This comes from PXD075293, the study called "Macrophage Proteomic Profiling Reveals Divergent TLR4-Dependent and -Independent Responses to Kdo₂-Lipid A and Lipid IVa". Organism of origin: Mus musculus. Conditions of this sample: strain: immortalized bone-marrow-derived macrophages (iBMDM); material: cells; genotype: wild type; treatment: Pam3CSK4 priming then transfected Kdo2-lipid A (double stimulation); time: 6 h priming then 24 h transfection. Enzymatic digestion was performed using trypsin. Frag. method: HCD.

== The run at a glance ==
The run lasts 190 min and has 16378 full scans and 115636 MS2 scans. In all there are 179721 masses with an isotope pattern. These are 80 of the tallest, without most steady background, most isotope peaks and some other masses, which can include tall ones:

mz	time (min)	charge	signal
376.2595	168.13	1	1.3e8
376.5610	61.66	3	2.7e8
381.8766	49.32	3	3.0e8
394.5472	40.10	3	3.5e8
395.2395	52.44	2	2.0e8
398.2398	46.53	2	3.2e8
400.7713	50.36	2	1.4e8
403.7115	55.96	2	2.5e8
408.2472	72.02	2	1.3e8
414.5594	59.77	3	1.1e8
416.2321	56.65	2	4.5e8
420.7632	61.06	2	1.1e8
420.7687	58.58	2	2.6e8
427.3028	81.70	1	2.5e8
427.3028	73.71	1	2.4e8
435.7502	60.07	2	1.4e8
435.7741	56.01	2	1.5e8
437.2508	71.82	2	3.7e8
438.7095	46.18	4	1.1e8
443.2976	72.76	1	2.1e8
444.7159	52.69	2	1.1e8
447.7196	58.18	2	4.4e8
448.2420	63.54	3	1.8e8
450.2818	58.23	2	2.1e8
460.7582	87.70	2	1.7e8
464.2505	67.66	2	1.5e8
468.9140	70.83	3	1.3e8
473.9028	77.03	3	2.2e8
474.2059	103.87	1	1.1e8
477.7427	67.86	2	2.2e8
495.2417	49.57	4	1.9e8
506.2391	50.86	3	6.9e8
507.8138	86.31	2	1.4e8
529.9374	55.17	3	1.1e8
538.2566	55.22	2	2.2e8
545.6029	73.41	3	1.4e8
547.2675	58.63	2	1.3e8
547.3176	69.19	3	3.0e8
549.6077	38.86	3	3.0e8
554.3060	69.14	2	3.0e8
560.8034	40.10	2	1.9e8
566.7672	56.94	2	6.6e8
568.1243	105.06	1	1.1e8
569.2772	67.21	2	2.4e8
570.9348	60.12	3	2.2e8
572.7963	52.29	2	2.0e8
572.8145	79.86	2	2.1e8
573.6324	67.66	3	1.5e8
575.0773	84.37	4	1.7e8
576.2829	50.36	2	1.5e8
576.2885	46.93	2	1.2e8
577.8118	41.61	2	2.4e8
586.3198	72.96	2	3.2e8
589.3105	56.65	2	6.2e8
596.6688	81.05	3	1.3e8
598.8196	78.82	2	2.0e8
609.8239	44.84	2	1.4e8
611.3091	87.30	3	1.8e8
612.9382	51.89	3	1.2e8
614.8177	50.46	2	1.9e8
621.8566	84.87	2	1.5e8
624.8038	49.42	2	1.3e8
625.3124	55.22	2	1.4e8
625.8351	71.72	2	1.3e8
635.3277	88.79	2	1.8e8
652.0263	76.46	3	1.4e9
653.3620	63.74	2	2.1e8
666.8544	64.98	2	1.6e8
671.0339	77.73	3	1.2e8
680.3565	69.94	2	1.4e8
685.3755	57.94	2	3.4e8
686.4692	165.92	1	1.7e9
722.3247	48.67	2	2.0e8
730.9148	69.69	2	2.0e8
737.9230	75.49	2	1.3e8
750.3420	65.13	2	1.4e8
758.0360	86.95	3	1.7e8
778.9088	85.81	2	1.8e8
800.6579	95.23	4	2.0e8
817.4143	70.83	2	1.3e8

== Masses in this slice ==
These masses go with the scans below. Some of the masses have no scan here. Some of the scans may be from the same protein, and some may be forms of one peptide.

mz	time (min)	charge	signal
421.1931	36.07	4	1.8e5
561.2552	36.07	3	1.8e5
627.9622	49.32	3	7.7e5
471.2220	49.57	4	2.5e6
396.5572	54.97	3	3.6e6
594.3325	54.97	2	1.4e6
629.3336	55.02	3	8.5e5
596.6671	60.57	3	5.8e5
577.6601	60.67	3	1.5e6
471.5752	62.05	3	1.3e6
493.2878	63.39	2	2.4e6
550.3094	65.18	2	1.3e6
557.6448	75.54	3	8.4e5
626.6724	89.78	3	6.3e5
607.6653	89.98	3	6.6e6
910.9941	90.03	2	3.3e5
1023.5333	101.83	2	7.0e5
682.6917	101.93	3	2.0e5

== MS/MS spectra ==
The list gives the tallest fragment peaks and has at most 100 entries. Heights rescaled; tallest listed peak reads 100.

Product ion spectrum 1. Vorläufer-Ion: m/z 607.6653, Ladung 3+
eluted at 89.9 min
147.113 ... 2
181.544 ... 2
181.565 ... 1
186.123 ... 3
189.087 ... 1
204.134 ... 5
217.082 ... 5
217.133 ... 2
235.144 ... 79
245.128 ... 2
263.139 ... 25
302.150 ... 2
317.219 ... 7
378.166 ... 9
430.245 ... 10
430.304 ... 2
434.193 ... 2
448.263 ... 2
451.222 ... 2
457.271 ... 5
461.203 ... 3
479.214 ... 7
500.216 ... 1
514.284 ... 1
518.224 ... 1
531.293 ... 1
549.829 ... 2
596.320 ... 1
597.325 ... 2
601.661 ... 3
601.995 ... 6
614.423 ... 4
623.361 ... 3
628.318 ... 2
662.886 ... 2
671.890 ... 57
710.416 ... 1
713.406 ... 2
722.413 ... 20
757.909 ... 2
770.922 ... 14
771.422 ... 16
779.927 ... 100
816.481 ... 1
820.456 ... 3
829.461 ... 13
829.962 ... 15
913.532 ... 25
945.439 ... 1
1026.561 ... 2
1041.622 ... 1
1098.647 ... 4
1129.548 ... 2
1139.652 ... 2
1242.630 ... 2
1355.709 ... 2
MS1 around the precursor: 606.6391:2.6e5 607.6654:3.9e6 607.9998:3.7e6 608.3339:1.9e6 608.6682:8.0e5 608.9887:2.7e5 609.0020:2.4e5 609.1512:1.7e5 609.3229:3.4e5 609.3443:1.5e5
Peaks accounted for:
* 147.113 = y1 +K
* 204.134 = y2 +G
* 317.219 = y3 +L
* 430.304 = y4 +I
* 614.423 = y6 +AL
* 816.481 = y8 +SD
* 913.532 = y9 +P
* 457.271 = y9++
* 1041.622 = y10 +K
* 1098.647 = y11 +G
* 549.829 = y11++
* 623.361 = y12++ +F
* 671.890 = y13++ +P
* 722.413 = y14++ +T
* 779.927 = y15++ +D
* 829.461 = y16++ +V
* 263.139 = b2 +YV
* 378.166 = b3 +D
* 479.214 = b4 +T
* 186.123 = y2-H2O
* 448.263 = y9-H2O++
* 662.886 = y13-H2O++
* 713.406 = y14-H2O++
* 770.922 = y15-H2O++
* 820.456 = y16-H2O++
* 245.128 = b2-H2O
* 461.203 = b4-H2O
* 235.144 = a2
* 451.222 = a4
* 601.661 = prec-H2O+++
* 189.087 = DT-CO internal
* 217.082 = DT internal
* 302.150 = PFG internal
* 430.245 = PFGK internal
* 597.325 = PSDALI internal
* 601.995 = prec-H2O+++ isotope
* 771.422 = y15-H2O++ isotope
* 829.962 = y16++ isotope
Top candidate: YVDTPFGKPSDALILGK (prob. 0.99)
Source protein: S-methyl-5'-thioadenosine phosphorylase (Mtap, Q9CQ65)

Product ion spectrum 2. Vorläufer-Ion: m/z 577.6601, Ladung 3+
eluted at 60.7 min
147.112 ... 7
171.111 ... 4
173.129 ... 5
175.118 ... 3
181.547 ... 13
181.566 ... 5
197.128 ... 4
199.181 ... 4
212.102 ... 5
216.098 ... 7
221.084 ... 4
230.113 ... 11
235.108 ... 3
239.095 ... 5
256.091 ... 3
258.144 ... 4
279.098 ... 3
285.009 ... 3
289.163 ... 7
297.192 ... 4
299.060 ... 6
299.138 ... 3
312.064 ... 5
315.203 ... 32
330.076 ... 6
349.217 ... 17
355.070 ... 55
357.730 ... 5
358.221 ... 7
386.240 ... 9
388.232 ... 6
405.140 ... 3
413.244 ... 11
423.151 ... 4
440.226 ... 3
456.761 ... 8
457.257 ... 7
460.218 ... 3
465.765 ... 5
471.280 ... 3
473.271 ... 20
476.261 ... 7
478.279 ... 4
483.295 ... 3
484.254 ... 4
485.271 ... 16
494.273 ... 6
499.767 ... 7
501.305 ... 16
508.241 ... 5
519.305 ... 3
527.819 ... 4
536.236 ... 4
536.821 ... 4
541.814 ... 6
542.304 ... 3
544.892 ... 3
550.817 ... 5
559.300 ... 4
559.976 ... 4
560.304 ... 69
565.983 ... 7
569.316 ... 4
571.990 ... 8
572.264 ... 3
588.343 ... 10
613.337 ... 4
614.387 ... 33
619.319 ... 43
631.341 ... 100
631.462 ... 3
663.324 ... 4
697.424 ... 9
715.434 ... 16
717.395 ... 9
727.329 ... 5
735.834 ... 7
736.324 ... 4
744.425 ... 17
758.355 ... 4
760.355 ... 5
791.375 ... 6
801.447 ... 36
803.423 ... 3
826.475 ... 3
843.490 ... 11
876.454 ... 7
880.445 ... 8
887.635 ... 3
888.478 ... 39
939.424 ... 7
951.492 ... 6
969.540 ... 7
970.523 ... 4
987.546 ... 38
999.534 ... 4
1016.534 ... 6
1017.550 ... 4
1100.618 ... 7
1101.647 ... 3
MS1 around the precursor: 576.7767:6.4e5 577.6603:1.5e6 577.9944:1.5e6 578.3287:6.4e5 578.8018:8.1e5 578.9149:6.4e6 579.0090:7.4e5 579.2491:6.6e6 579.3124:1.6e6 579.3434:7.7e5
Peaks accounted for:
* 147.112 = y1 +K
* 315.203 = y3 +PA
* 386.240 = y4 +A
* 473.271 = y5 +S
* 560.304 = y6 +S
* 631.341 = y7 +A
* 744.425 = y8 +L
* 801.447 = y9 +G
* 888.478 = y10 +S
* 1016.534 = y11 +Q
* 559.300 = y12++ +T
* 501.305 = b5
* 614.387 = b6 +L
* 715.434 = b7 +T
* 358.221 = b7++
* 843.490 = b8 +Q
* 465.765 = b9++ +S
* 987.546 = b10 +G
* 494.273 = b10++
* 1100.618 = b11 +L
* 550.817 = b11++
* 297.192 = y3-H2O
* 613.337 = y7-H2O
* 499.767 = y11-H2O++
* 483.295 = b5-H2O
* 697.424 = b7-H2O
* 349.217 = b7-H2O++
* 826.475 = b8-NH3
* 413.244 = b8-H2O++
* 456.761 = b9-H2O++
* 457.257 = b9-NH3++
* 969.540 = b10-H2O
* 970.523 = b10-NH3
* 485.271 = b10-H2O++
* 541.814 = b11-H2O++
* 571.990 = prec-NH3+++
* 171.111 = GL internal
* 212.102 = TQ-H2O internal
* 216.098 = QS internal
* 230.113 = TQ internal
* 258.144 = SGL internal
Top candidate: KATSLLTQSGLASSAPAK (prob. 0.99)
Source protein: Ribosomal L1 domain-containing protein 1 (Rsl1d1, Q8BVY0)

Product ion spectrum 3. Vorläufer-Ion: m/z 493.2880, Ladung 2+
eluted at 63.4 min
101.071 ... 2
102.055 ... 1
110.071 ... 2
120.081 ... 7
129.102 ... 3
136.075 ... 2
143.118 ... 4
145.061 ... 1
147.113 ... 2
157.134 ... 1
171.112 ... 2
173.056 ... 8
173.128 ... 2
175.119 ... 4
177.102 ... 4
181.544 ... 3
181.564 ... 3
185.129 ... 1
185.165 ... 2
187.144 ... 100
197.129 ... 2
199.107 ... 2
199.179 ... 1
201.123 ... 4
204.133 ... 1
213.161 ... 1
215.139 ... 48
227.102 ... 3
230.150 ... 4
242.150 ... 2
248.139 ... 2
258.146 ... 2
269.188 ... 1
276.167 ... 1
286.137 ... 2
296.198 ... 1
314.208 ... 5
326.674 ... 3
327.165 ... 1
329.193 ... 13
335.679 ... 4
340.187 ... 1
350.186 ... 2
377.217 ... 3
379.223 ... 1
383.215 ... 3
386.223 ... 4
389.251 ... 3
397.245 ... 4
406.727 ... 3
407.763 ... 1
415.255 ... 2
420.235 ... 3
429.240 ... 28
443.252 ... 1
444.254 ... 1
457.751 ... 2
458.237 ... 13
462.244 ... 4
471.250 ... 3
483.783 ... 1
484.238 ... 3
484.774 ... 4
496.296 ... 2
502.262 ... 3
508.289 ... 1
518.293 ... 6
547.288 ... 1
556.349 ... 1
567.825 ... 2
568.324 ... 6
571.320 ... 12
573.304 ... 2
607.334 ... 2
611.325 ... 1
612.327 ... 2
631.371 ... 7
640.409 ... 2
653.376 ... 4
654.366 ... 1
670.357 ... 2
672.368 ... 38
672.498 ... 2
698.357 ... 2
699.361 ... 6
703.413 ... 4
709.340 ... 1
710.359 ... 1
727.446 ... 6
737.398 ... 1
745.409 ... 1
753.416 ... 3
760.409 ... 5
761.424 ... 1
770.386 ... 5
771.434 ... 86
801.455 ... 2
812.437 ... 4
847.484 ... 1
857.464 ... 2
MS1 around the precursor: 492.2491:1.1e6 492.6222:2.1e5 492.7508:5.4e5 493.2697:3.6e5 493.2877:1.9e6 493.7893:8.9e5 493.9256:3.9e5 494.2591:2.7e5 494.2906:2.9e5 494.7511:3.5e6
Peaks accounted for:
* 175.119 = y1 +R
* 329.193 = y3 +GP
* 458.237 = y4 +E
* 571.320 = y5 +I
* 672.368 = y6 +T
* 771.434 = y7 +V
* 386.223 = y7++
* 215.139 = b2 +TI
* 314.208 = b3 +V
* 415.255 = b4 +T
* 377.217 = y7-H2O++
* 197.129 = b2-H2O
* 296.198 = b3-H2O
* 397.245 = b4-H2O
* 187.144 = a2
* 484.774 = prec-NH3++
* 173.128 = VT-CO internal
* 185.165 = IV-CO internal
* 201.123 = VT internal
* 213.161 = IV internal
* 443.252 = VTIE internal
* 102.055 = immonium E
Top candidate: TIVTIEGPR (prob. 0.99)
Source protein: S-methyl-5'-thioadenosine phosphorylase (Mtap, Q9CQ65)

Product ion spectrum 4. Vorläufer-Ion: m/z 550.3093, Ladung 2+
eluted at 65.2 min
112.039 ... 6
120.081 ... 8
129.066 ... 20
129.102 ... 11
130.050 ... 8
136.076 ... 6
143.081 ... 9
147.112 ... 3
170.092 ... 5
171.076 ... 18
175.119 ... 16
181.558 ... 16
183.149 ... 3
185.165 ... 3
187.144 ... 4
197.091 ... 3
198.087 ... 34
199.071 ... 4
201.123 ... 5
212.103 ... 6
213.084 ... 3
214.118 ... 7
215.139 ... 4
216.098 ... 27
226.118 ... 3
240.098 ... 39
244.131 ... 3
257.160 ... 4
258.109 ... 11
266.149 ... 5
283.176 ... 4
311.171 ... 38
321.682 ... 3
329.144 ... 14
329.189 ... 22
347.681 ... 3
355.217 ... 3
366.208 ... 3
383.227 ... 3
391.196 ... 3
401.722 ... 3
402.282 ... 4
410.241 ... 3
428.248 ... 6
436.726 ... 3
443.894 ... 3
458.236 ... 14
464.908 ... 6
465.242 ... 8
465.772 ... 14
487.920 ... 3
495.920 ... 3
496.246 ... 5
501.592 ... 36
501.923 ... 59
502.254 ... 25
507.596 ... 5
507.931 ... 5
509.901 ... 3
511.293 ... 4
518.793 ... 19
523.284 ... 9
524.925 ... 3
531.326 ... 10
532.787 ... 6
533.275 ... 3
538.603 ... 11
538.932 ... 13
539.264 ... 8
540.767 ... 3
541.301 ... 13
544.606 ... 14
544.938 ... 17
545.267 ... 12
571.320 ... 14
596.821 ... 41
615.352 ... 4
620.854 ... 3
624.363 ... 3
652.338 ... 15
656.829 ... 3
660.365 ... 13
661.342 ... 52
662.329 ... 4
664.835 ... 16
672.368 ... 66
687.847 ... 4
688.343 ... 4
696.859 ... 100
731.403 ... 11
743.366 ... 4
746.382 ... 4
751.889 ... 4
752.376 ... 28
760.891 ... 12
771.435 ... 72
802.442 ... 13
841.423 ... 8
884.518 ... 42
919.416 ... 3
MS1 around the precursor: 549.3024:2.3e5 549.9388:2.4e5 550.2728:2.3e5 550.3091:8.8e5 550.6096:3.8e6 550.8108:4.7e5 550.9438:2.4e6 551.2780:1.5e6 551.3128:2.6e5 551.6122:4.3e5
Relative to scan 3, this peptide measures about 114.04 Da heavier. Shared peaks include that scan's y1, y3, y4, y5 and y6. Moved by the same mass: that scan's b3 to 428.248 (b4 here).
Peaks accounted for:
* 175.119 = y1 +R
* 329.189 = y3 +GP
* 458.236 = y4 +E
* 571.320 = y5 +I
* 672.368 = y6 +T
* 884.518 = y8 +IV
* 216.098 = b2 +(cam)-GT
* 428.248 = b4 +IV
* 198.087 = b2-H2O
* 311.171 = b3-H2O
* 410.241 = b4-H2O
* 511.293 = b5-H2O
* 541.301 = prec-H2O++
Top candidate: (cam)-GTIVTIEGPR (prob. 0.60); other (prob. 0.40)
Source protein: S-methyl-5'-thioadenosine phosphorylase (Mtap, Q9CQ65), if the peptide is right

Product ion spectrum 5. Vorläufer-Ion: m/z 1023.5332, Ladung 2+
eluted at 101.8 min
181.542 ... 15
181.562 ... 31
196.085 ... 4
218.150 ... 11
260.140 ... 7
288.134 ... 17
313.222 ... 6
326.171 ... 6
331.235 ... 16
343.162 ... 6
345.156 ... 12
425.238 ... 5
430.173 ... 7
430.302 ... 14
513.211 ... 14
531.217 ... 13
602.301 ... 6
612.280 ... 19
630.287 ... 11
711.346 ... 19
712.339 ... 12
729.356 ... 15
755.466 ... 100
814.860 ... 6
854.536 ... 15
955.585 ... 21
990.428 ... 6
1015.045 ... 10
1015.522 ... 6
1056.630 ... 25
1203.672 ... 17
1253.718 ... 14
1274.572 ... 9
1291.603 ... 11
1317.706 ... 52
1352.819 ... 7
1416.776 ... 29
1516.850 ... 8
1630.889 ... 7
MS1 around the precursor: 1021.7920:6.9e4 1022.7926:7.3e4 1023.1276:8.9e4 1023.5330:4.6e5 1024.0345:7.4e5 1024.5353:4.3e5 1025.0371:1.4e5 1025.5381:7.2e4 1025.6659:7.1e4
Peaks accounted for:
* 218.150 = y2 +AK
* 331.235 = y3 +L
* 430.302 = y4 +V
* 755.466 = y7 +PEV
* 854.536 = y8 +V
* 955.585 = y9 +T
* 1056.630 = y10 +T
* 1203.672 = y11 +M(ox)
* 1317.706 = y12 +N
* 1416.776 = y13 +V
* 1630.889 = y15 +DV
* 288.134 = b2 +TW
* 345.156 = b3 +G
* 531.217 = b5 +AD
* 630.287 = b6 +V
* 729.356 = b7 +V
* 990.428 = b9 +NM(ox)
* 1291.603 = b12 +TTV
* 313.222 = y3-H2O
* 1253.718 = y12-CH4SO
* 513.211 = b5-H2O
* 612.280 = b6-H2O
* 711.346 = b7-H2O
* 1274.572 = b12-NH3
* 260.140 = a2
* 326.171 = VPE internal
* 343.162 = GADV internal
* 425.238 = VPEV internal
* 430.173 = WGAD internal
Top candidate: TWGADVVNM(ox)TTVPEVVLAK (prob. 0.99)
Source protein: S-methyl-5'-thioadenosine phosphorylase (Mtap, Q9CQ65)

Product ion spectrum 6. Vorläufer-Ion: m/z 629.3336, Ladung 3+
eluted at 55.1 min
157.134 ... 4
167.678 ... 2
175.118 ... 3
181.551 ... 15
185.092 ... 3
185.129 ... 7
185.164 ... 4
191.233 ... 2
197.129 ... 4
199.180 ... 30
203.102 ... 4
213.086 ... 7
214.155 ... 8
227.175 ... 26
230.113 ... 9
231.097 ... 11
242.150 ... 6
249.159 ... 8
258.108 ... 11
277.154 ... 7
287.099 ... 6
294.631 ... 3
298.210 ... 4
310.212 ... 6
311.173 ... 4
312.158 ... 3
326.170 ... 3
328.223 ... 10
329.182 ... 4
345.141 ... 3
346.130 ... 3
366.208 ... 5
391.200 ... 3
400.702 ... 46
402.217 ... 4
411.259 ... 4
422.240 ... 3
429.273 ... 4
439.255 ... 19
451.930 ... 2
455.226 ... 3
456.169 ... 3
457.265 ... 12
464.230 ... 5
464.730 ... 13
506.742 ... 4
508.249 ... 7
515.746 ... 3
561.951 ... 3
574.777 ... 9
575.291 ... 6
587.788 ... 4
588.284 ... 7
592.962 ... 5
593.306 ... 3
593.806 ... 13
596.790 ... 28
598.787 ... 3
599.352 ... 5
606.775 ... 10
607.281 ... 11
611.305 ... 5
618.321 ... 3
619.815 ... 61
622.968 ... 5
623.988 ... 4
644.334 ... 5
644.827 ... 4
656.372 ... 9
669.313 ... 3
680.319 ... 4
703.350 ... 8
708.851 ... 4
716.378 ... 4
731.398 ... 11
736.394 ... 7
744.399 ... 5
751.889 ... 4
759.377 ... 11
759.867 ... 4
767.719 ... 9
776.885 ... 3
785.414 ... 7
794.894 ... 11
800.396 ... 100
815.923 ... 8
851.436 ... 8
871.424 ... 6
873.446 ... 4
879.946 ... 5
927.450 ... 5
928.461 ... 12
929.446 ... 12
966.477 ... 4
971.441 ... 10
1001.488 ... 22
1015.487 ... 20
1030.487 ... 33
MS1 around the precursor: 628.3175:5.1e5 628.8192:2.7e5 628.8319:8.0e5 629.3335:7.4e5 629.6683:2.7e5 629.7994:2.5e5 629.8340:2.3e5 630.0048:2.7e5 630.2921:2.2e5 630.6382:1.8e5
Peaks accounted for:
* 731.398 = y7
* 366.208 = y7++
* 593.806 = y12++
* 644.334 = y13++ +T
* 708.851 = y14++ +E
* 759.377 = y15++ +T
* 794.894 = y16++ +A
* 851.436 = y17++ +L
* 185.129 = b2 +AL
* 298.210 = b3 +L
* 785.414 = y8-NH3
* 157.134 = a2
Top candidate: ALLATETPEASAPGTSGK(cam)K (prob. 0.30); other (prob. 0.70)
Source protein: Ribosomal L1 domain-containing protein 1 (Rsl1d1, Q8BVY0), if the peptide is right

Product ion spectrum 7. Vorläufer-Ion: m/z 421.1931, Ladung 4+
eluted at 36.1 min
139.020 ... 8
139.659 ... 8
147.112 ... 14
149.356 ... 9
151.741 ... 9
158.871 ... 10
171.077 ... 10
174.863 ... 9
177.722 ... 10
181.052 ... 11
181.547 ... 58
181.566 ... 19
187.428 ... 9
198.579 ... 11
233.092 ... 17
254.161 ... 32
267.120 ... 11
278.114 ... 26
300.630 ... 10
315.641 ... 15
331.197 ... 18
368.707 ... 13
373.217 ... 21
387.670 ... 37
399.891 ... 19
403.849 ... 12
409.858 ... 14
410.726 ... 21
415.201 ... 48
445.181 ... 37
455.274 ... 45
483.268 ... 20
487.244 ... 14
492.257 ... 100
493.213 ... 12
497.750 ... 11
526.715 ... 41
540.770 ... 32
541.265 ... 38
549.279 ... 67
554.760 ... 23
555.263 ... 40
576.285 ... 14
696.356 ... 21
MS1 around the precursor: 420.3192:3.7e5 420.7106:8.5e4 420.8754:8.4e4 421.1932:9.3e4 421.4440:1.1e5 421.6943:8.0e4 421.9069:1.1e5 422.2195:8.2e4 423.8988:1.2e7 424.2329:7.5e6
Peaks accounted for:
* 493.213 = y4
* 315.641 = y5++ +H
* 387.670 = y7++ +GS
* 445.181 = y8++ +D
* 526.715 = y9++ +Y
* 254.161 = b2 +RP
* 483.268 = b4 +QT
* 455.274 = a4
Top candidate: RPQTFYDGSHC(cam)SAR (prob. 0.99)
Source protein: S-methyl-5'-thioadenosine phosphorylase (Mtap, Q9CQ65)

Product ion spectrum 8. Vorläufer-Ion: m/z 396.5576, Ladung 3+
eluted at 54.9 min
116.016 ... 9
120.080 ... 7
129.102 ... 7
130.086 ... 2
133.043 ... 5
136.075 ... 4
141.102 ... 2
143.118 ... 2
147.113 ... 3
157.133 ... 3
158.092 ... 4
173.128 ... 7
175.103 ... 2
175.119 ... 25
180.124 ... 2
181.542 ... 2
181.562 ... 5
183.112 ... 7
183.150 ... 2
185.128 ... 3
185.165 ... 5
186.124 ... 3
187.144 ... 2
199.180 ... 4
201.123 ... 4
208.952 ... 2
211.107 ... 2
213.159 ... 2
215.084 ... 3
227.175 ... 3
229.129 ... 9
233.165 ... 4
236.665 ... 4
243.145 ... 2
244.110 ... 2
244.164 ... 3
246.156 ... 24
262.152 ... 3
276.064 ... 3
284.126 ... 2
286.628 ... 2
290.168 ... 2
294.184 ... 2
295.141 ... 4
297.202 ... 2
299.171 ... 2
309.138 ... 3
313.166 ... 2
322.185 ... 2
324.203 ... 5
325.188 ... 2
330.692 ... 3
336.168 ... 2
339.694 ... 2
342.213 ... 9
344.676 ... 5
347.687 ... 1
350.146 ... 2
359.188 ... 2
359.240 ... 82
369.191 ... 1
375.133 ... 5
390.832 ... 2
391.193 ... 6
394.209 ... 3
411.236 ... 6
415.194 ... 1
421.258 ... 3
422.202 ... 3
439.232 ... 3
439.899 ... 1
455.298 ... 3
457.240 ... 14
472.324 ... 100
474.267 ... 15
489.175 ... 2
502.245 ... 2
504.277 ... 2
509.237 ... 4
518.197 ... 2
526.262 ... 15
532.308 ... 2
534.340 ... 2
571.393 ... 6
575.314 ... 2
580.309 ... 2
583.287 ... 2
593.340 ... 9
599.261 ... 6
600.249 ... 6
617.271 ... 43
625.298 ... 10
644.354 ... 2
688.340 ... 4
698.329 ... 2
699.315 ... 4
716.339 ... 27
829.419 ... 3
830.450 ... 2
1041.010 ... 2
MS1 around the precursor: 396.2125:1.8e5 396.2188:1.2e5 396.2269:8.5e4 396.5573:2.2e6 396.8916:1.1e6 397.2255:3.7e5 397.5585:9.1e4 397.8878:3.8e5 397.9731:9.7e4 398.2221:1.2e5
Peaks accounted for:
* 175.119 = y1 +R
* 246.156 = y2 +A
* 359.240 = y3 +L
* 180.124 = y3++
* 472.324 = y4 +L
* 236.665 = y4++
* 571.393 = y5 +V
* 243.145 = b2 +KN
* 342.213 = b3 +V
* 457.240 = b4 +D
* 617.271 = b5 +C(cam)
* 309.138 = b5++
* 716.339 = b6 +V
* 829.419 = b7 +L
* 158.092 = y1-NH3
* 229.129 = y2-NH3
* 455.298 = y4-NH3
* 324.203 = b3-H2O
* 325.188 = b3-NH3
* 439.232 = b4-H2O
* 599.261 = b5-H2O
* 600.249 = b5-NH3
* 698.329 = b6-H2O
* 699.315 = b6-NH3
* 688.340 = a6
* 157.133 = LA-CO internal
* 185.128 = LA internal
* 185.165 = VL-CO internal
* 199.180 = LL-CO internal
* 213.159 = VL internal
* 227.175 = LL internal
* 276.064 = DC(cam) internal
* 375.133 = VDC(cam) internal
* 489.175 = NVDC(cam) internal
* 133.043 = immonium C(cam)
Top candidate: KNVDC(cam)VLLAR (prob. 0.99)
Source protein: S-methyl-5'-thioadenosine phosphorylase (Mtap, Q9CQ65)

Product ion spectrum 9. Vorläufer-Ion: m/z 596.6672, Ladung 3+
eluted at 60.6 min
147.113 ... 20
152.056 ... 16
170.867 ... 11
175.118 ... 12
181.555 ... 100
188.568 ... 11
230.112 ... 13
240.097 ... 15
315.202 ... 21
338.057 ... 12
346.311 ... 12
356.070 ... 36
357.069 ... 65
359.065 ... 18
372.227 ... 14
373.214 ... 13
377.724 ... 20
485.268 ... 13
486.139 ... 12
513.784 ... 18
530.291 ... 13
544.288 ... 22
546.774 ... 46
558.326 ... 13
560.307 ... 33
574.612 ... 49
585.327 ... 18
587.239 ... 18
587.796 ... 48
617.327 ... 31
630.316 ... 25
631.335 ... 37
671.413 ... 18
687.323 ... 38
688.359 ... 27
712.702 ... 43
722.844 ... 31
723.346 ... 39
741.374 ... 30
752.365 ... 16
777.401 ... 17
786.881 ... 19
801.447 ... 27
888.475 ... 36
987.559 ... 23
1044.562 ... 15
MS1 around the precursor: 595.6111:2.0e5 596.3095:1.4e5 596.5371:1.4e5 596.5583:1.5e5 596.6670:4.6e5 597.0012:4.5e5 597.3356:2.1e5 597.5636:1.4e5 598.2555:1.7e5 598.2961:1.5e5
Compared with scan 2, this peptide measures about 57.02 Da heavier. The peaks in common include scan 2's y1, y3, y6, y7, y9 and y10. Shifted by that mass: scan 2's b5 to 558.326, b6 to 671.413, b10 to 1044.562.
Peaks accounted for:
* 147.113 = y1 +K
* 315.202 = y3 +PA
* 560.307 = y6 +SSA
* 631.335 = y7 +A
* 801.447 = y9 +GL
* 888.475 = y10 +S
* 558.326 = b5
* 671.413 = b6 +L
* 987.559 = b9 +TQS
* 1044.562 = b10 +G
* 377.724 = b7-H2O++
* 485.268 = b9-H2O++
* 513.784 = b10-H2O++
* 777.401 = b16-NH3++
Top candidate: K(cam)ATSLLTQSGLASSAPAK (prob. 0.50); (cam)-KATSLLTQSGLASSAPAK (prob. 0.15); other (prob. 0.35)
These differ only in where the modification sits.
Source protein: Ribosomal L1 domain-containing protein 1 (Rsl1d1, Q8BVY0), if the peptide is right

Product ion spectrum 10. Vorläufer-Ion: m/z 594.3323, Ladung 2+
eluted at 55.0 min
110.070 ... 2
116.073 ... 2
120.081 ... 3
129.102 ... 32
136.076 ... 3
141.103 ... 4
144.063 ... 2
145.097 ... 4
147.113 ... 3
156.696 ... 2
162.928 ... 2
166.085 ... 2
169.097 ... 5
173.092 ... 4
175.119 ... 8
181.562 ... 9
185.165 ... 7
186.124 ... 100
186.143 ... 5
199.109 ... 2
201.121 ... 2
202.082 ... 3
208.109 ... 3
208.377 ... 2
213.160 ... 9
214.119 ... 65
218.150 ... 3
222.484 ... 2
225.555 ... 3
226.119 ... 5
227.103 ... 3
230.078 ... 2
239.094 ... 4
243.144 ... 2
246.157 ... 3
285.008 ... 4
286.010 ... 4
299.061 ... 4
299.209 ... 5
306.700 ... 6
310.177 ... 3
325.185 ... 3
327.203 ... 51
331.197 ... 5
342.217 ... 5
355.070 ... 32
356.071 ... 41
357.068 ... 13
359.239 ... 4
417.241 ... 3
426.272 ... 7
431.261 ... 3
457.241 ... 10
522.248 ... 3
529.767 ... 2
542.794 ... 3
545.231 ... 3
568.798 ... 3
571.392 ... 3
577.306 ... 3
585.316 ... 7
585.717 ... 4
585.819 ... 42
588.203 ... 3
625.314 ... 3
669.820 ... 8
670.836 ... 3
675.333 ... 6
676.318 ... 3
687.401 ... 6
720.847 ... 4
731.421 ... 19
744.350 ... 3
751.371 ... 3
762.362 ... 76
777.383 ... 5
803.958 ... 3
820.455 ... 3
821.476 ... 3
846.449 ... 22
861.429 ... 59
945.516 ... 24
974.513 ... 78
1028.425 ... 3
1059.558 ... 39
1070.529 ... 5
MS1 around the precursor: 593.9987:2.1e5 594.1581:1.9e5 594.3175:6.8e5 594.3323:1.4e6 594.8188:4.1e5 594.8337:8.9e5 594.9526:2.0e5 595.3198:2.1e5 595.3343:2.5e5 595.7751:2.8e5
Same neutral mass as scan 8, in a different charge state and at about the same time. The peaks in common include scan 8's b2, b3, b4, y1, y2, y3 and y5.
Peaks accounted for:
* 175.119 = y1 +R
* 246.157 = y2 +A
* 359.239 = y3 +L
* 571.392 = y5 +VL
* 731.421 = y6 +C(cam)
* 846.449 = y7 +D
* 945.516 = y8 +V
* 1059.558 = y9 +N
* 243.144 = b2 +KN
* 342.217 = b3 +V
* 457.241 = b4 +D
* 226.119 = b2-NH3
* 325.185 = b3-NH3
* 585.819 = prec-NH3++
Top candidate: KNVDC(cam)VLLAR (prob. 0.99)
Source protein: S-methyl-5'-thioadenosine phosphorylase (Mtap, Q9CQ65)

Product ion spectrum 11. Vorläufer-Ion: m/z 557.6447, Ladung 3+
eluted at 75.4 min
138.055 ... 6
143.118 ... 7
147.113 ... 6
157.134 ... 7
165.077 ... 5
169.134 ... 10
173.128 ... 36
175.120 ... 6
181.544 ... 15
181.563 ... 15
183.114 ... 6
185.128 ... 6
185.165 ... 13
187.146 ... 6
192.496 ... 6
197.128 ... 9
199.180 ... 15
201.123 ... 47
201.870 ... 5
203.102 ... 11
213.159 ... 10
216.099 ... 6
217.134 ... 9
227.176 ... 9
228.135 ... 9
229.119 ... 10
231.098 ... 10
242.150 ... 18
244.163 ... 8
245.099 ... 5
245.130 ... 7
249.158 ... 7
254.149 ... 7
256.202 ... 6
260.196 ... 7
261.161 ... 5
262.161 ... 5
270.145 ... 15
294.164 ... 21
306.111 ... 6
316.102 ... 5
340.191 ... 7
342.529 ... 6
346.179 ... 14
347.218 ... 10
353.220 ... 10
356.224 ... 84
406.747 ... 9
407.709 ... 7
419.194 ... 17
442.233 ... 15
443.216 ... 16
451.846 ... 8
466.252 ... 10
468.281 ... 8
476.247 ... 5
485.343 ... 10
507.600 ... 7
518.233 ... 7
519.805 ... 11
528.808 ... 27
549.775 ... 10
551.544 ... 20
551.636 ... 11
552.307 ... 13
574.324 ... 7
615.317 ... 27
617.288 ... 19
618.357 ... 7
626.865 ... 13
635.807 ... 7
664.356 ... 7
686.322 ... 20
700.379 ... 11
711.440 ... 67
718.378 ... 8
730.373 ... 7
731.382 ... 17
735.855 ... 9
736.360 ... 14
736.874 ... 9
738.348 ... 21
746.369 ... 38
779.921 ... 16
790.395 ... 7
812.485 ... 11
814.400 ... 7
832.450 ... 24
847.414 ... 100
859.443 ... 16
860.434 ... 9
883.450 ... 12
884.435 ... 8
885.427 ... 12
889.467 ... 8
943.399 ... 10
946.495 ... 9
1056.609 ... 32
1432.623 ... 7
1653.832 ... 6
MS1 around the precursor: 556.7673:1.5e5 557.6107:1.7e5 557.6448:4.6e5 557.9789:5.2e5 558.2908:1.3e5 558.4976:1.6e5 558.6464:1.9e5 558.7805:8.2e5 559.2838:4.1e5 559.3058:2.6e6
Peaks accounted for:
* 147.113 = y1 +K
* 244.163 = y2 +P
* 485.343 = y4 +LK
* 711.440 = y6 +PE
* 356.224 = y6++
* 812.485 = y7 +T
* 406.747 = y7++
* 1056.609 = y9 +PF
* 528.808 = y9++
* 626.865 = y11++ +PV
* 700.379 = y12++ +M(ox)
* 201.123 = b2 +LS
* 419.194 = b4 +AM(ox)
* 615.317 = b6 +PV
* 859.443 = b8 +PF
* 347.218 = y6-H2O++
* 519.805 = y9-H2O++
* 618.357 = y11-NH3++
* 183.114 = b2-H2O
* 254.149 = b3-H2O
* 173.128 = a2
* 551.636 = prec-H2O+++
* 306.111 = SAM(ox) internal
* 346.179 = PFT internal
* 468.281 = PELK internal
Top candidate: LSAM(ox)PVPFTPELKPK (prob. 0.99)
Source protein: High mobility group nucleosome-binding domain-containing protein 5 (Hmgn5, Q9JL35)

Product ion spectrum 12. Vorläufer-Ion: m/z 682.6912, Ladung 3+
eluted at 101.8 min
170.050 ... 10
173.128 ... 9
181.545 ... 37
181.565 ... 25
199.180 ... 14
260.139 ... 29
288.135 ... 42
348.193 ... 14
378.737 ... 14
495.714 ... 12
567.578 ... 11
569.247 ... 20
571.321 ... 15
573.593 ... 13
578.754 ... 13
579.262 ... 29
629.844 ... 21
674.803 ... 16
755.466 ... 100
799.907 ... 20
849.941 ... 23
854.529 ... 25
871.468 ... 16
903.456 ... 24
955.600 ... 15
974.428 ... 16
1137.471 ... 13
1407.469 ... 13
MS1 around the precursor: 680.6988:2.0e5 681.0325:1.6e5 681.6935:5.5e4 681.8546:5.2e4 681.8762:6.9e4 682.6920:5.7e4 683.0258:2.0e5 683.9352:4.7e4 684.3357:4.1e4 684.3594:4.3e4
The same neutral mass as scan 5, at another charge and at about the same time. The peaks in common include that scan's b2, y7, y8 and y9.
Peaks accounted for:
* 755.466 = y7
* 854.529 = y8 +V
* 955.600 = y9 +T
* 288.135 = b2 +TW
* 871.468 = y17-NH3++
* 260.139 = a2
Top candidate: TWGADVVNM(ox)TTVPEVVLAK (prob. 0.60); other (prob. 0.40)
Source protein: S-methyl-5'-thioadenosine phosphorylase (Mtap, Q9CQ65), if the peptide is right

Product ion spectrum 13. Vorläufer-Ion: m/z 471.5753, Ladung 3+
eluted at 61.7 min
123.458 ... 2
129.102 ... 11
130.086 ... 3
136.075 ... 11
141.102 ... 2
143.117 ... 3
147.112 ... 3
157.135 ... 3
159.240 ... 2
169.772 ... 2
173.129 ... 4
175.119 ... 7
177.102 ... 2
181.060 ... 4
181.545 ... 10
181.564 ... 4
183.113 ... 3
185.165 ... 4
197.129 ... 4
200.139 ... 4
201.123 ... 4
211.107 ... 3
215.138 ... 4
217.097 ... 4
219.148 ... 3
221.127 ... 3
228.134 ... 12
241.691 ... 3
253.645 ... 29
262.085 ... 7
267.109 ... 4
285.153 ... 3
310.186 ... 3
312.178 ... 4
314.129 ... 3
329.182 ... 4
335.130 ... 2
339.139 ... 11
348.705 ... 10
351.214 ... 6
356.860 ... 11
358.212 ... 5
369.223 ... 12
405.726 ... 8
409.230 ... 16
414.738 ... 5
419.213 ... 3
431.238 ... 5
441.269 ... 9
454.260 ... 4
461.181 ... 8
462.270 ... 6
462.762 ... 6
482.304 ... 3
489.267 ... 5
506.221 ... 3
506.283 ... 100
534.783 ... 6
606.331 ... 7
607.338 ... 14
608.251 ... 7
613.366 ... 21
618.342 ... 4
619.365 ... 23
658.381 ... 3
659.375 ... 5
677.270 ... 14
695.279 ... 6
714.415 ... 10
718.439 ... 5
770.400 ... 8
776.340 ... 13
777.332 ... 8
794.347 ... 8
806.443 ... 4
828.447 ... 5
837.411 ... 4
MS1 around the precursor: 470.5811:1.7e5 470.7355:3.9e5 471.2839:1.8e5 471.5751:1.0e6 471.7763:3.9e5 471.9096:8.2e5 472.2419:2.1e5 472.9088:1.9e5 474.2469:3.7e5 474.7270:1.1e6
Peaks accounted for:
* 312.178 = y2 +RH
* 409.230 = y3 +P
* 506.283 = y4 +P
* 253.645 = y4++
* 619.365 = y5 +L
* 310.186 = y5++
* 718.439 = y6 +V
* 262.085 = b2 +NM(ox)
* 461.181 = b4 +AQ
* 608.251 = b5 +F
* 695.279 = b6 +S
* 794.347 = b7 +V
* 677.270 = b6-H2O
* 776.340 = b7-H2O
* 351.214 = PPR internal
Top candidate: NM(ox)AQFSVLPPRH (prob. 0.99)
Source protein: S-methyl-5'-thioadenosine phosphorylase (Mtap, Q9CQ65)

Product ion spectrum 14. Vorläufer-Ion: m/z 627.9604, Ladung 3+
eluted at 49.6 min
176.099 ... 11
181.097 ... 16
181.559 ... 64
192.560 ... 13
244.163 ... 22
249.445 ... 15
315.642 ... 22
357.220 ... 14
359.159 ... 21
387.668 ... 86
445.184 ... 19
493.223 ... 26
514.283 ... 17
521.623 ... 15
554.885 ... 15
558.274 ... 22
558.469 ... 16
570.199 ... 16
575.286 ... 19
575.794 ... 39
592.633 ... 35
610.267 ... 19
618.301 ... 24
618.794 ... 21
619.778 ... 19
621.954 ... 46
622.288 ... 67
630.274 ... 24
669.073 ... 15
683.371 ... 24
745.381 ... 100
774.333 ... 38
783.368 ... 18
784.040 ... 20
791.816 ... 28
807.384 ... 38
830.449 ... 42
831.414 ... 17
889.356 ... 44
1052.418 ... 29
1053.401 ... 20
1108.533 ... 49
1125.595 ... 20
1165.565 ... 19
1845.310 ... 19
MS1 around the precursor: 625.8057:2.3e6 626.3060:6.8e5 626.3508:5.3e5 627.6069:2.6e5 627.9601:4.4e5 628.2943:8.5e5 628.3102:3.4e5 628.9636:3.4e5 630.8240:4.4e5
Relative to scan 7, the neutral mass is about 200.12 Da heavier. The peaks in common include that scan's y4, y5++, y7++ and y8++. Moved by the same mass: that scan's b4 to 683.371 (b6 here).
Peaks accounted for:
* 493.223 = y4
* 630.274 = y5 +H
* 315.642 = y5++
* 359.159 = y6++ +S
* 774.333 = y7 +G
* 387.668 = y7++
* 889.356 = y8 +D
* 445.184 = y8++
* 1052.418 = y9 +Y
* 357.220 = b3 +SLR
* 683.371 = b6 +PQT
* 830.449 = b7 +F
* 1108.533 = b9 +YD
* 1165.565 = b10 +G
* 621.954 = prec-H2O+++
* 622.288 = prec-NH3+++
Top candidate: SLRPQTFYDGSHC(cam)SAR (prob. 0.99)
Source protein: S-methyl-5'-thioadenosine phosphorylase (Mtap, Q9CQ65)

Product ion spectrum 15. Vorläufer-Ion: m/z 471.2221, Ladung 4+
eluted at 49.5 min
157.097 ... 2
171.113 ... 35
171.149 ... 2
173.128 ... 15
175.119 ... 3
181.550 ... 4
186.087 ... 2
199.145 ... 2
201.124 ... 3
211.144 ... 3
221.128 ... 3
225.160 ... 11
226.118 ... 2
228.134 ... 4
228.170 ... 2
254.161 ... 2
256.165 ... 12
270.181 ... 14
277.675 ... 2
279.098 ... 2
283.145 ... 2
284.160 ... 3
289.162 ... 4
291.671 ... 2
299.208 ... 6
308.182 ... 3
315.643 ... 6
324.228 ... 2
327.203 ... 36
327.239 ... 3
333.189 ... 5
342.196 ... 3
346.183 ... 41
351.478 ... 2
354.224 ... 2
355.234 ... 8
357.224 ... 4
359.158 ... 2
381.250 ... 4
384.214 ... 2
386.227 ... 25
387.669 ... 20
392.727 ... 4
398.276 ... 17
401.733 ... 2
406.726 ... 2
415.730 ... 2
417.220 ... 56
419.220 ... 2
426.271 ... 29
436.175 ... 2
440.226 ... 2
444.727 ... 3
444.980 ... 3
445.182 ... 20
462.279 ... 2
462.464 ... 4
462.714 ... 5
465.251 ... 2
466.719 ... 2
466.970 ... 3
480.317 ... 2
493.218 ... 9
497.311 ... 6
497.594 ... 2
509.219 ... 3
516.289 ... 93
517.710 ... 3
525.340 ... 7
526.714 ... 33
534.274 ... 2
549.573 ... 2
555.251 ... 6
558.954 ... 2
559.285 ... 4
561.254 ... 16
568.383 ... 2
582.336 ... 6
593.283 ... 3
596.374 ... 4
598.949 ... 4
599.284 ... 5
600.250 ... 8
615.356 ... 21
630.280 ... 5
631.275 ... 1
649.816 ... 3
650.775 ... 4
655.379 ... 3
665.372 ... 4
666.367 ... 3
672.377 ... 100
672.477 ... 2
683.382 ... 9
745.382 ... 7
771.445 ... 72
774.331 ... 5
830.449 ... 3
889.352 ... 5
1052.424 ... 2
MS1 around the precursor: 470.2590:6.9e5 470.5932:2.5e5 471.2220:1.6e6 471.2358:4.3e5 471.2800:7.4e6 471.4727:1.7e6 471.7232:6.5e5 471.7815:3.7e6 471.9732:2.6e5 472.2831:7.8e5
The same neutral mass as scan 14, in a different charge state and at about the same time. Shared peaks include that scan's y5, y5++, y6++, y7, y7++, y8, y8++ and y9.
Peaks accounted for:
* 175.119 = y1 +R
* 333.189 = y3 +SA
* 493.218 = y4 +C(cam)
* 630.280 = y5 +H
* 315.643 = y5++
* 359.158 = y6++ +S
* 774.331 = y7 +G
* 387.669 = y7++
* 889.352 = y8 +D
* 445.182 = y8++
* 1052.424 = y9 +Y
* 526.714 = y9++
* 351.478 = y9+++
* 600.250 = y10++ +F
* 650.775 = y11++ +T
* 509.219 = y13+++ +PQ
* 561.254 = y14+++ +R
* 598.949 = y15+++ +L
* 201.124 = b2 +SL
* 357.224 = b3 +R
* 582.336 = b5 +PQ
* 291.671 = b5++
* 683.382 = b6 +T
* 342.196 = b6++
* 830.449 = b7 +F
* 415.730 = b7++
* 436.175 = y8-H2O++
* 517.710 = y9-H2O++
* 665.372 = b6-H2O
* 406.726 = b7-H2O++
* 173.128 = a2
* 466.719 = prec-H2O++++
* 466.970 = prec-NH3++++
* 599.284 = y15+++ isotope
Top candidate: SLRPQTFYDGSHC(cam)SAR (prob. 0.99)
Source protein: S-methyl-5'-thioadenosine phosphorylase (Mtap, Q9CQ65)

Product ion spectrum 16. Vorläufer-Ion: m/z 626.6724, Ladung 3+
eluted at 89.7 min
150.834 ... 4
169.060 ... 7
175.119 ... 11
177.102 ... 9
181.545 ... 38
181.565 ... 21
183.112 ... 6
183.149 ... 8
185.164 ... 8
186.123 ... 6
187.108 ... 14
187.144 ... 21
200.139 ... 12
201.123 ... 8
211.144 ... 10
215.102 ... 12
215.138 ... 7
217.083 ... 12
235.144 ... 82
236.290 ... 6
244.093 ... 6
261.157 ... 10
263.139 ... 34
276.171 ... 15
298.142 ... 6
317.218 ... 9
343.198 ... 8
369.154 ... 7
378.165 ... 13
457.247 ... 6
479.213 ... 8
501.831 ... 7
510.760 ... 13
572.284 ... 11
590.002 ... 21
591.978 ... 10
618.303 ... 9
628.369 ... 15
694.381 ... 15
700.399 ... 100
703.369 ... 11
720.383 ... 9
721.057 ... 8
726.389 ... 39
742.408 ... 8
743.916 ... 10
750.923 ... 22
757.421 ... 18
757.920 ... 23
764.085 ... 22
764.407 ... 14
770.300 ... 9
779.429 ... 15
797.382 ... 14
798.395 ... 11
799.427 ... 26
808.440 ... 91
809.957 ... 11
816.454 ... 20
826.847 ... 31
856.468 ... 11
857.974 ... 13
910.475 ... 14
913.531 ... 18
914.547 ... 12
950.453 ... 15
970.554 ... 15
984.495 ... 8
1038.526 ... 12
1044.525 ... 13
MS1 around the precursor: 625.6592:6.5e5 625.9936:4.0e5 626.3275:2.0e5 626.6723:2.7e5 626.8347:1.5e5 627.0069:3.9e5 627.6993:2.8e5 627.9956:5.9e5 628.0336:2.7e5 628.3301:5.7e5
Peaks accounted for:
* 317.218 = y3 +LGK
* 913.531 = y9
* 700.399 = y13++
* 750.923 = y14++ +T
* 808.440 = y15++ +D
* 857.974 = y16++ +V
* 263.139 = b2 +YV
* 378.165 = b3 +D
* 479.213 = b4 +T
* 186.123 = y2-H2O
* 187.108 = y2-NH3
* 742.408 = y14-NH3++
* 799.427 = y15-H2O++
* 235.144 = a2
Top candidate: YVDTPFGK(cam)PSDALILGK (prob. 0.20); YVDTPFGKPSD(cam)ALILGK (prob. 0.10); YVDTPFGKPSDALILGK(cam) (prob. 0.05); other (prob. 0.65)
These differ only in where the modification sits.
Source protein: S-methyl-5'-thioadenosine phosphorylase (Mtap, Q9CQ65), if the peptide is right

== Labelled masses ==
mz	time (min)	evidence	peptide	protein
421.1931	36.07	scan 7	RPQTFYDGSHC(cam)SAR	Mtap
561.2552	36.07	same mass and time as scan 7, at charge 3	RPQTFYDGSHC(cam)SAR	Mtap
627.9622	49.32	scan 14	SLRPQTFYDGSHC(cam)SAR	Mtap
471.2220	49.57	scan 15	SLRPQTFYDGSHC(cam)SAR	Mtap
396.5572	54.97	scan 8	KNVDC(cam)VLLAR	Mtap
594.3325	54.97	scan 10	KNVDC(cam)VLLAR	Mtap
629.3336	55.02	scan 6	ALLATETPEASAPGTSGK(cam)K (only a guess)	Rsl1d1, if the peptide is right
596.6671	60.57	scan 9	K(cam)ATSLLTQSGLASSAPAK (uncertain)	Rsl1d1, if the peptide is right
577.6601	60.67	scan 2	KATSLLTQSGLASSAPAK	Rsl1d1
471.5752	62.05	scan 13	NM(ox)AQFSVLPPRH	Mtap
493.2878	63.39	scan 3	TIVTIEGPR	Mtap
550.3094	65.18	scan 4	(cam)-GTIVTIEGPR (uncertain)	Mtap, if the peptide is right
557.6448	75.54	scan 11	LSAM(ox)PVPFTPELKPK	Hmgn5
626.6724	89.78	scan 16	YVDTPFGK(cam)PSDALILGK (only a guess)	Mtap, if the peptide is right
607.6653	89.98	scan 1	YVDTPFGKPSDALILGK	Mtap
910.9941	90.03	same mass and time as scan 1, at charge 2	YVDTPFGKPSDALILGK	Mtap
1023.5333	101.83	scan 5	TWGADVVNM(ox)TTVPEVVLAK	Mtap
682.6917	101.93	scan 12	TWGADVVNM(ox)TTVPEVVLAK (uncertain)	Mtap, if the peptide is right

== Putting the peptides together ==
- Scans 1, 3, 5, 7, 8, 10, 13, 14 and 15: 7 peptides of S-methyl-5'-thioadenosine phosphorylase (Mtap, Q9CQ65). These scans cover residues 33-49, 51-60, 118-133, 168-176, 188-206 and 272-283 of its 283 residues. Scans 4, 12 and 16 may belong here too.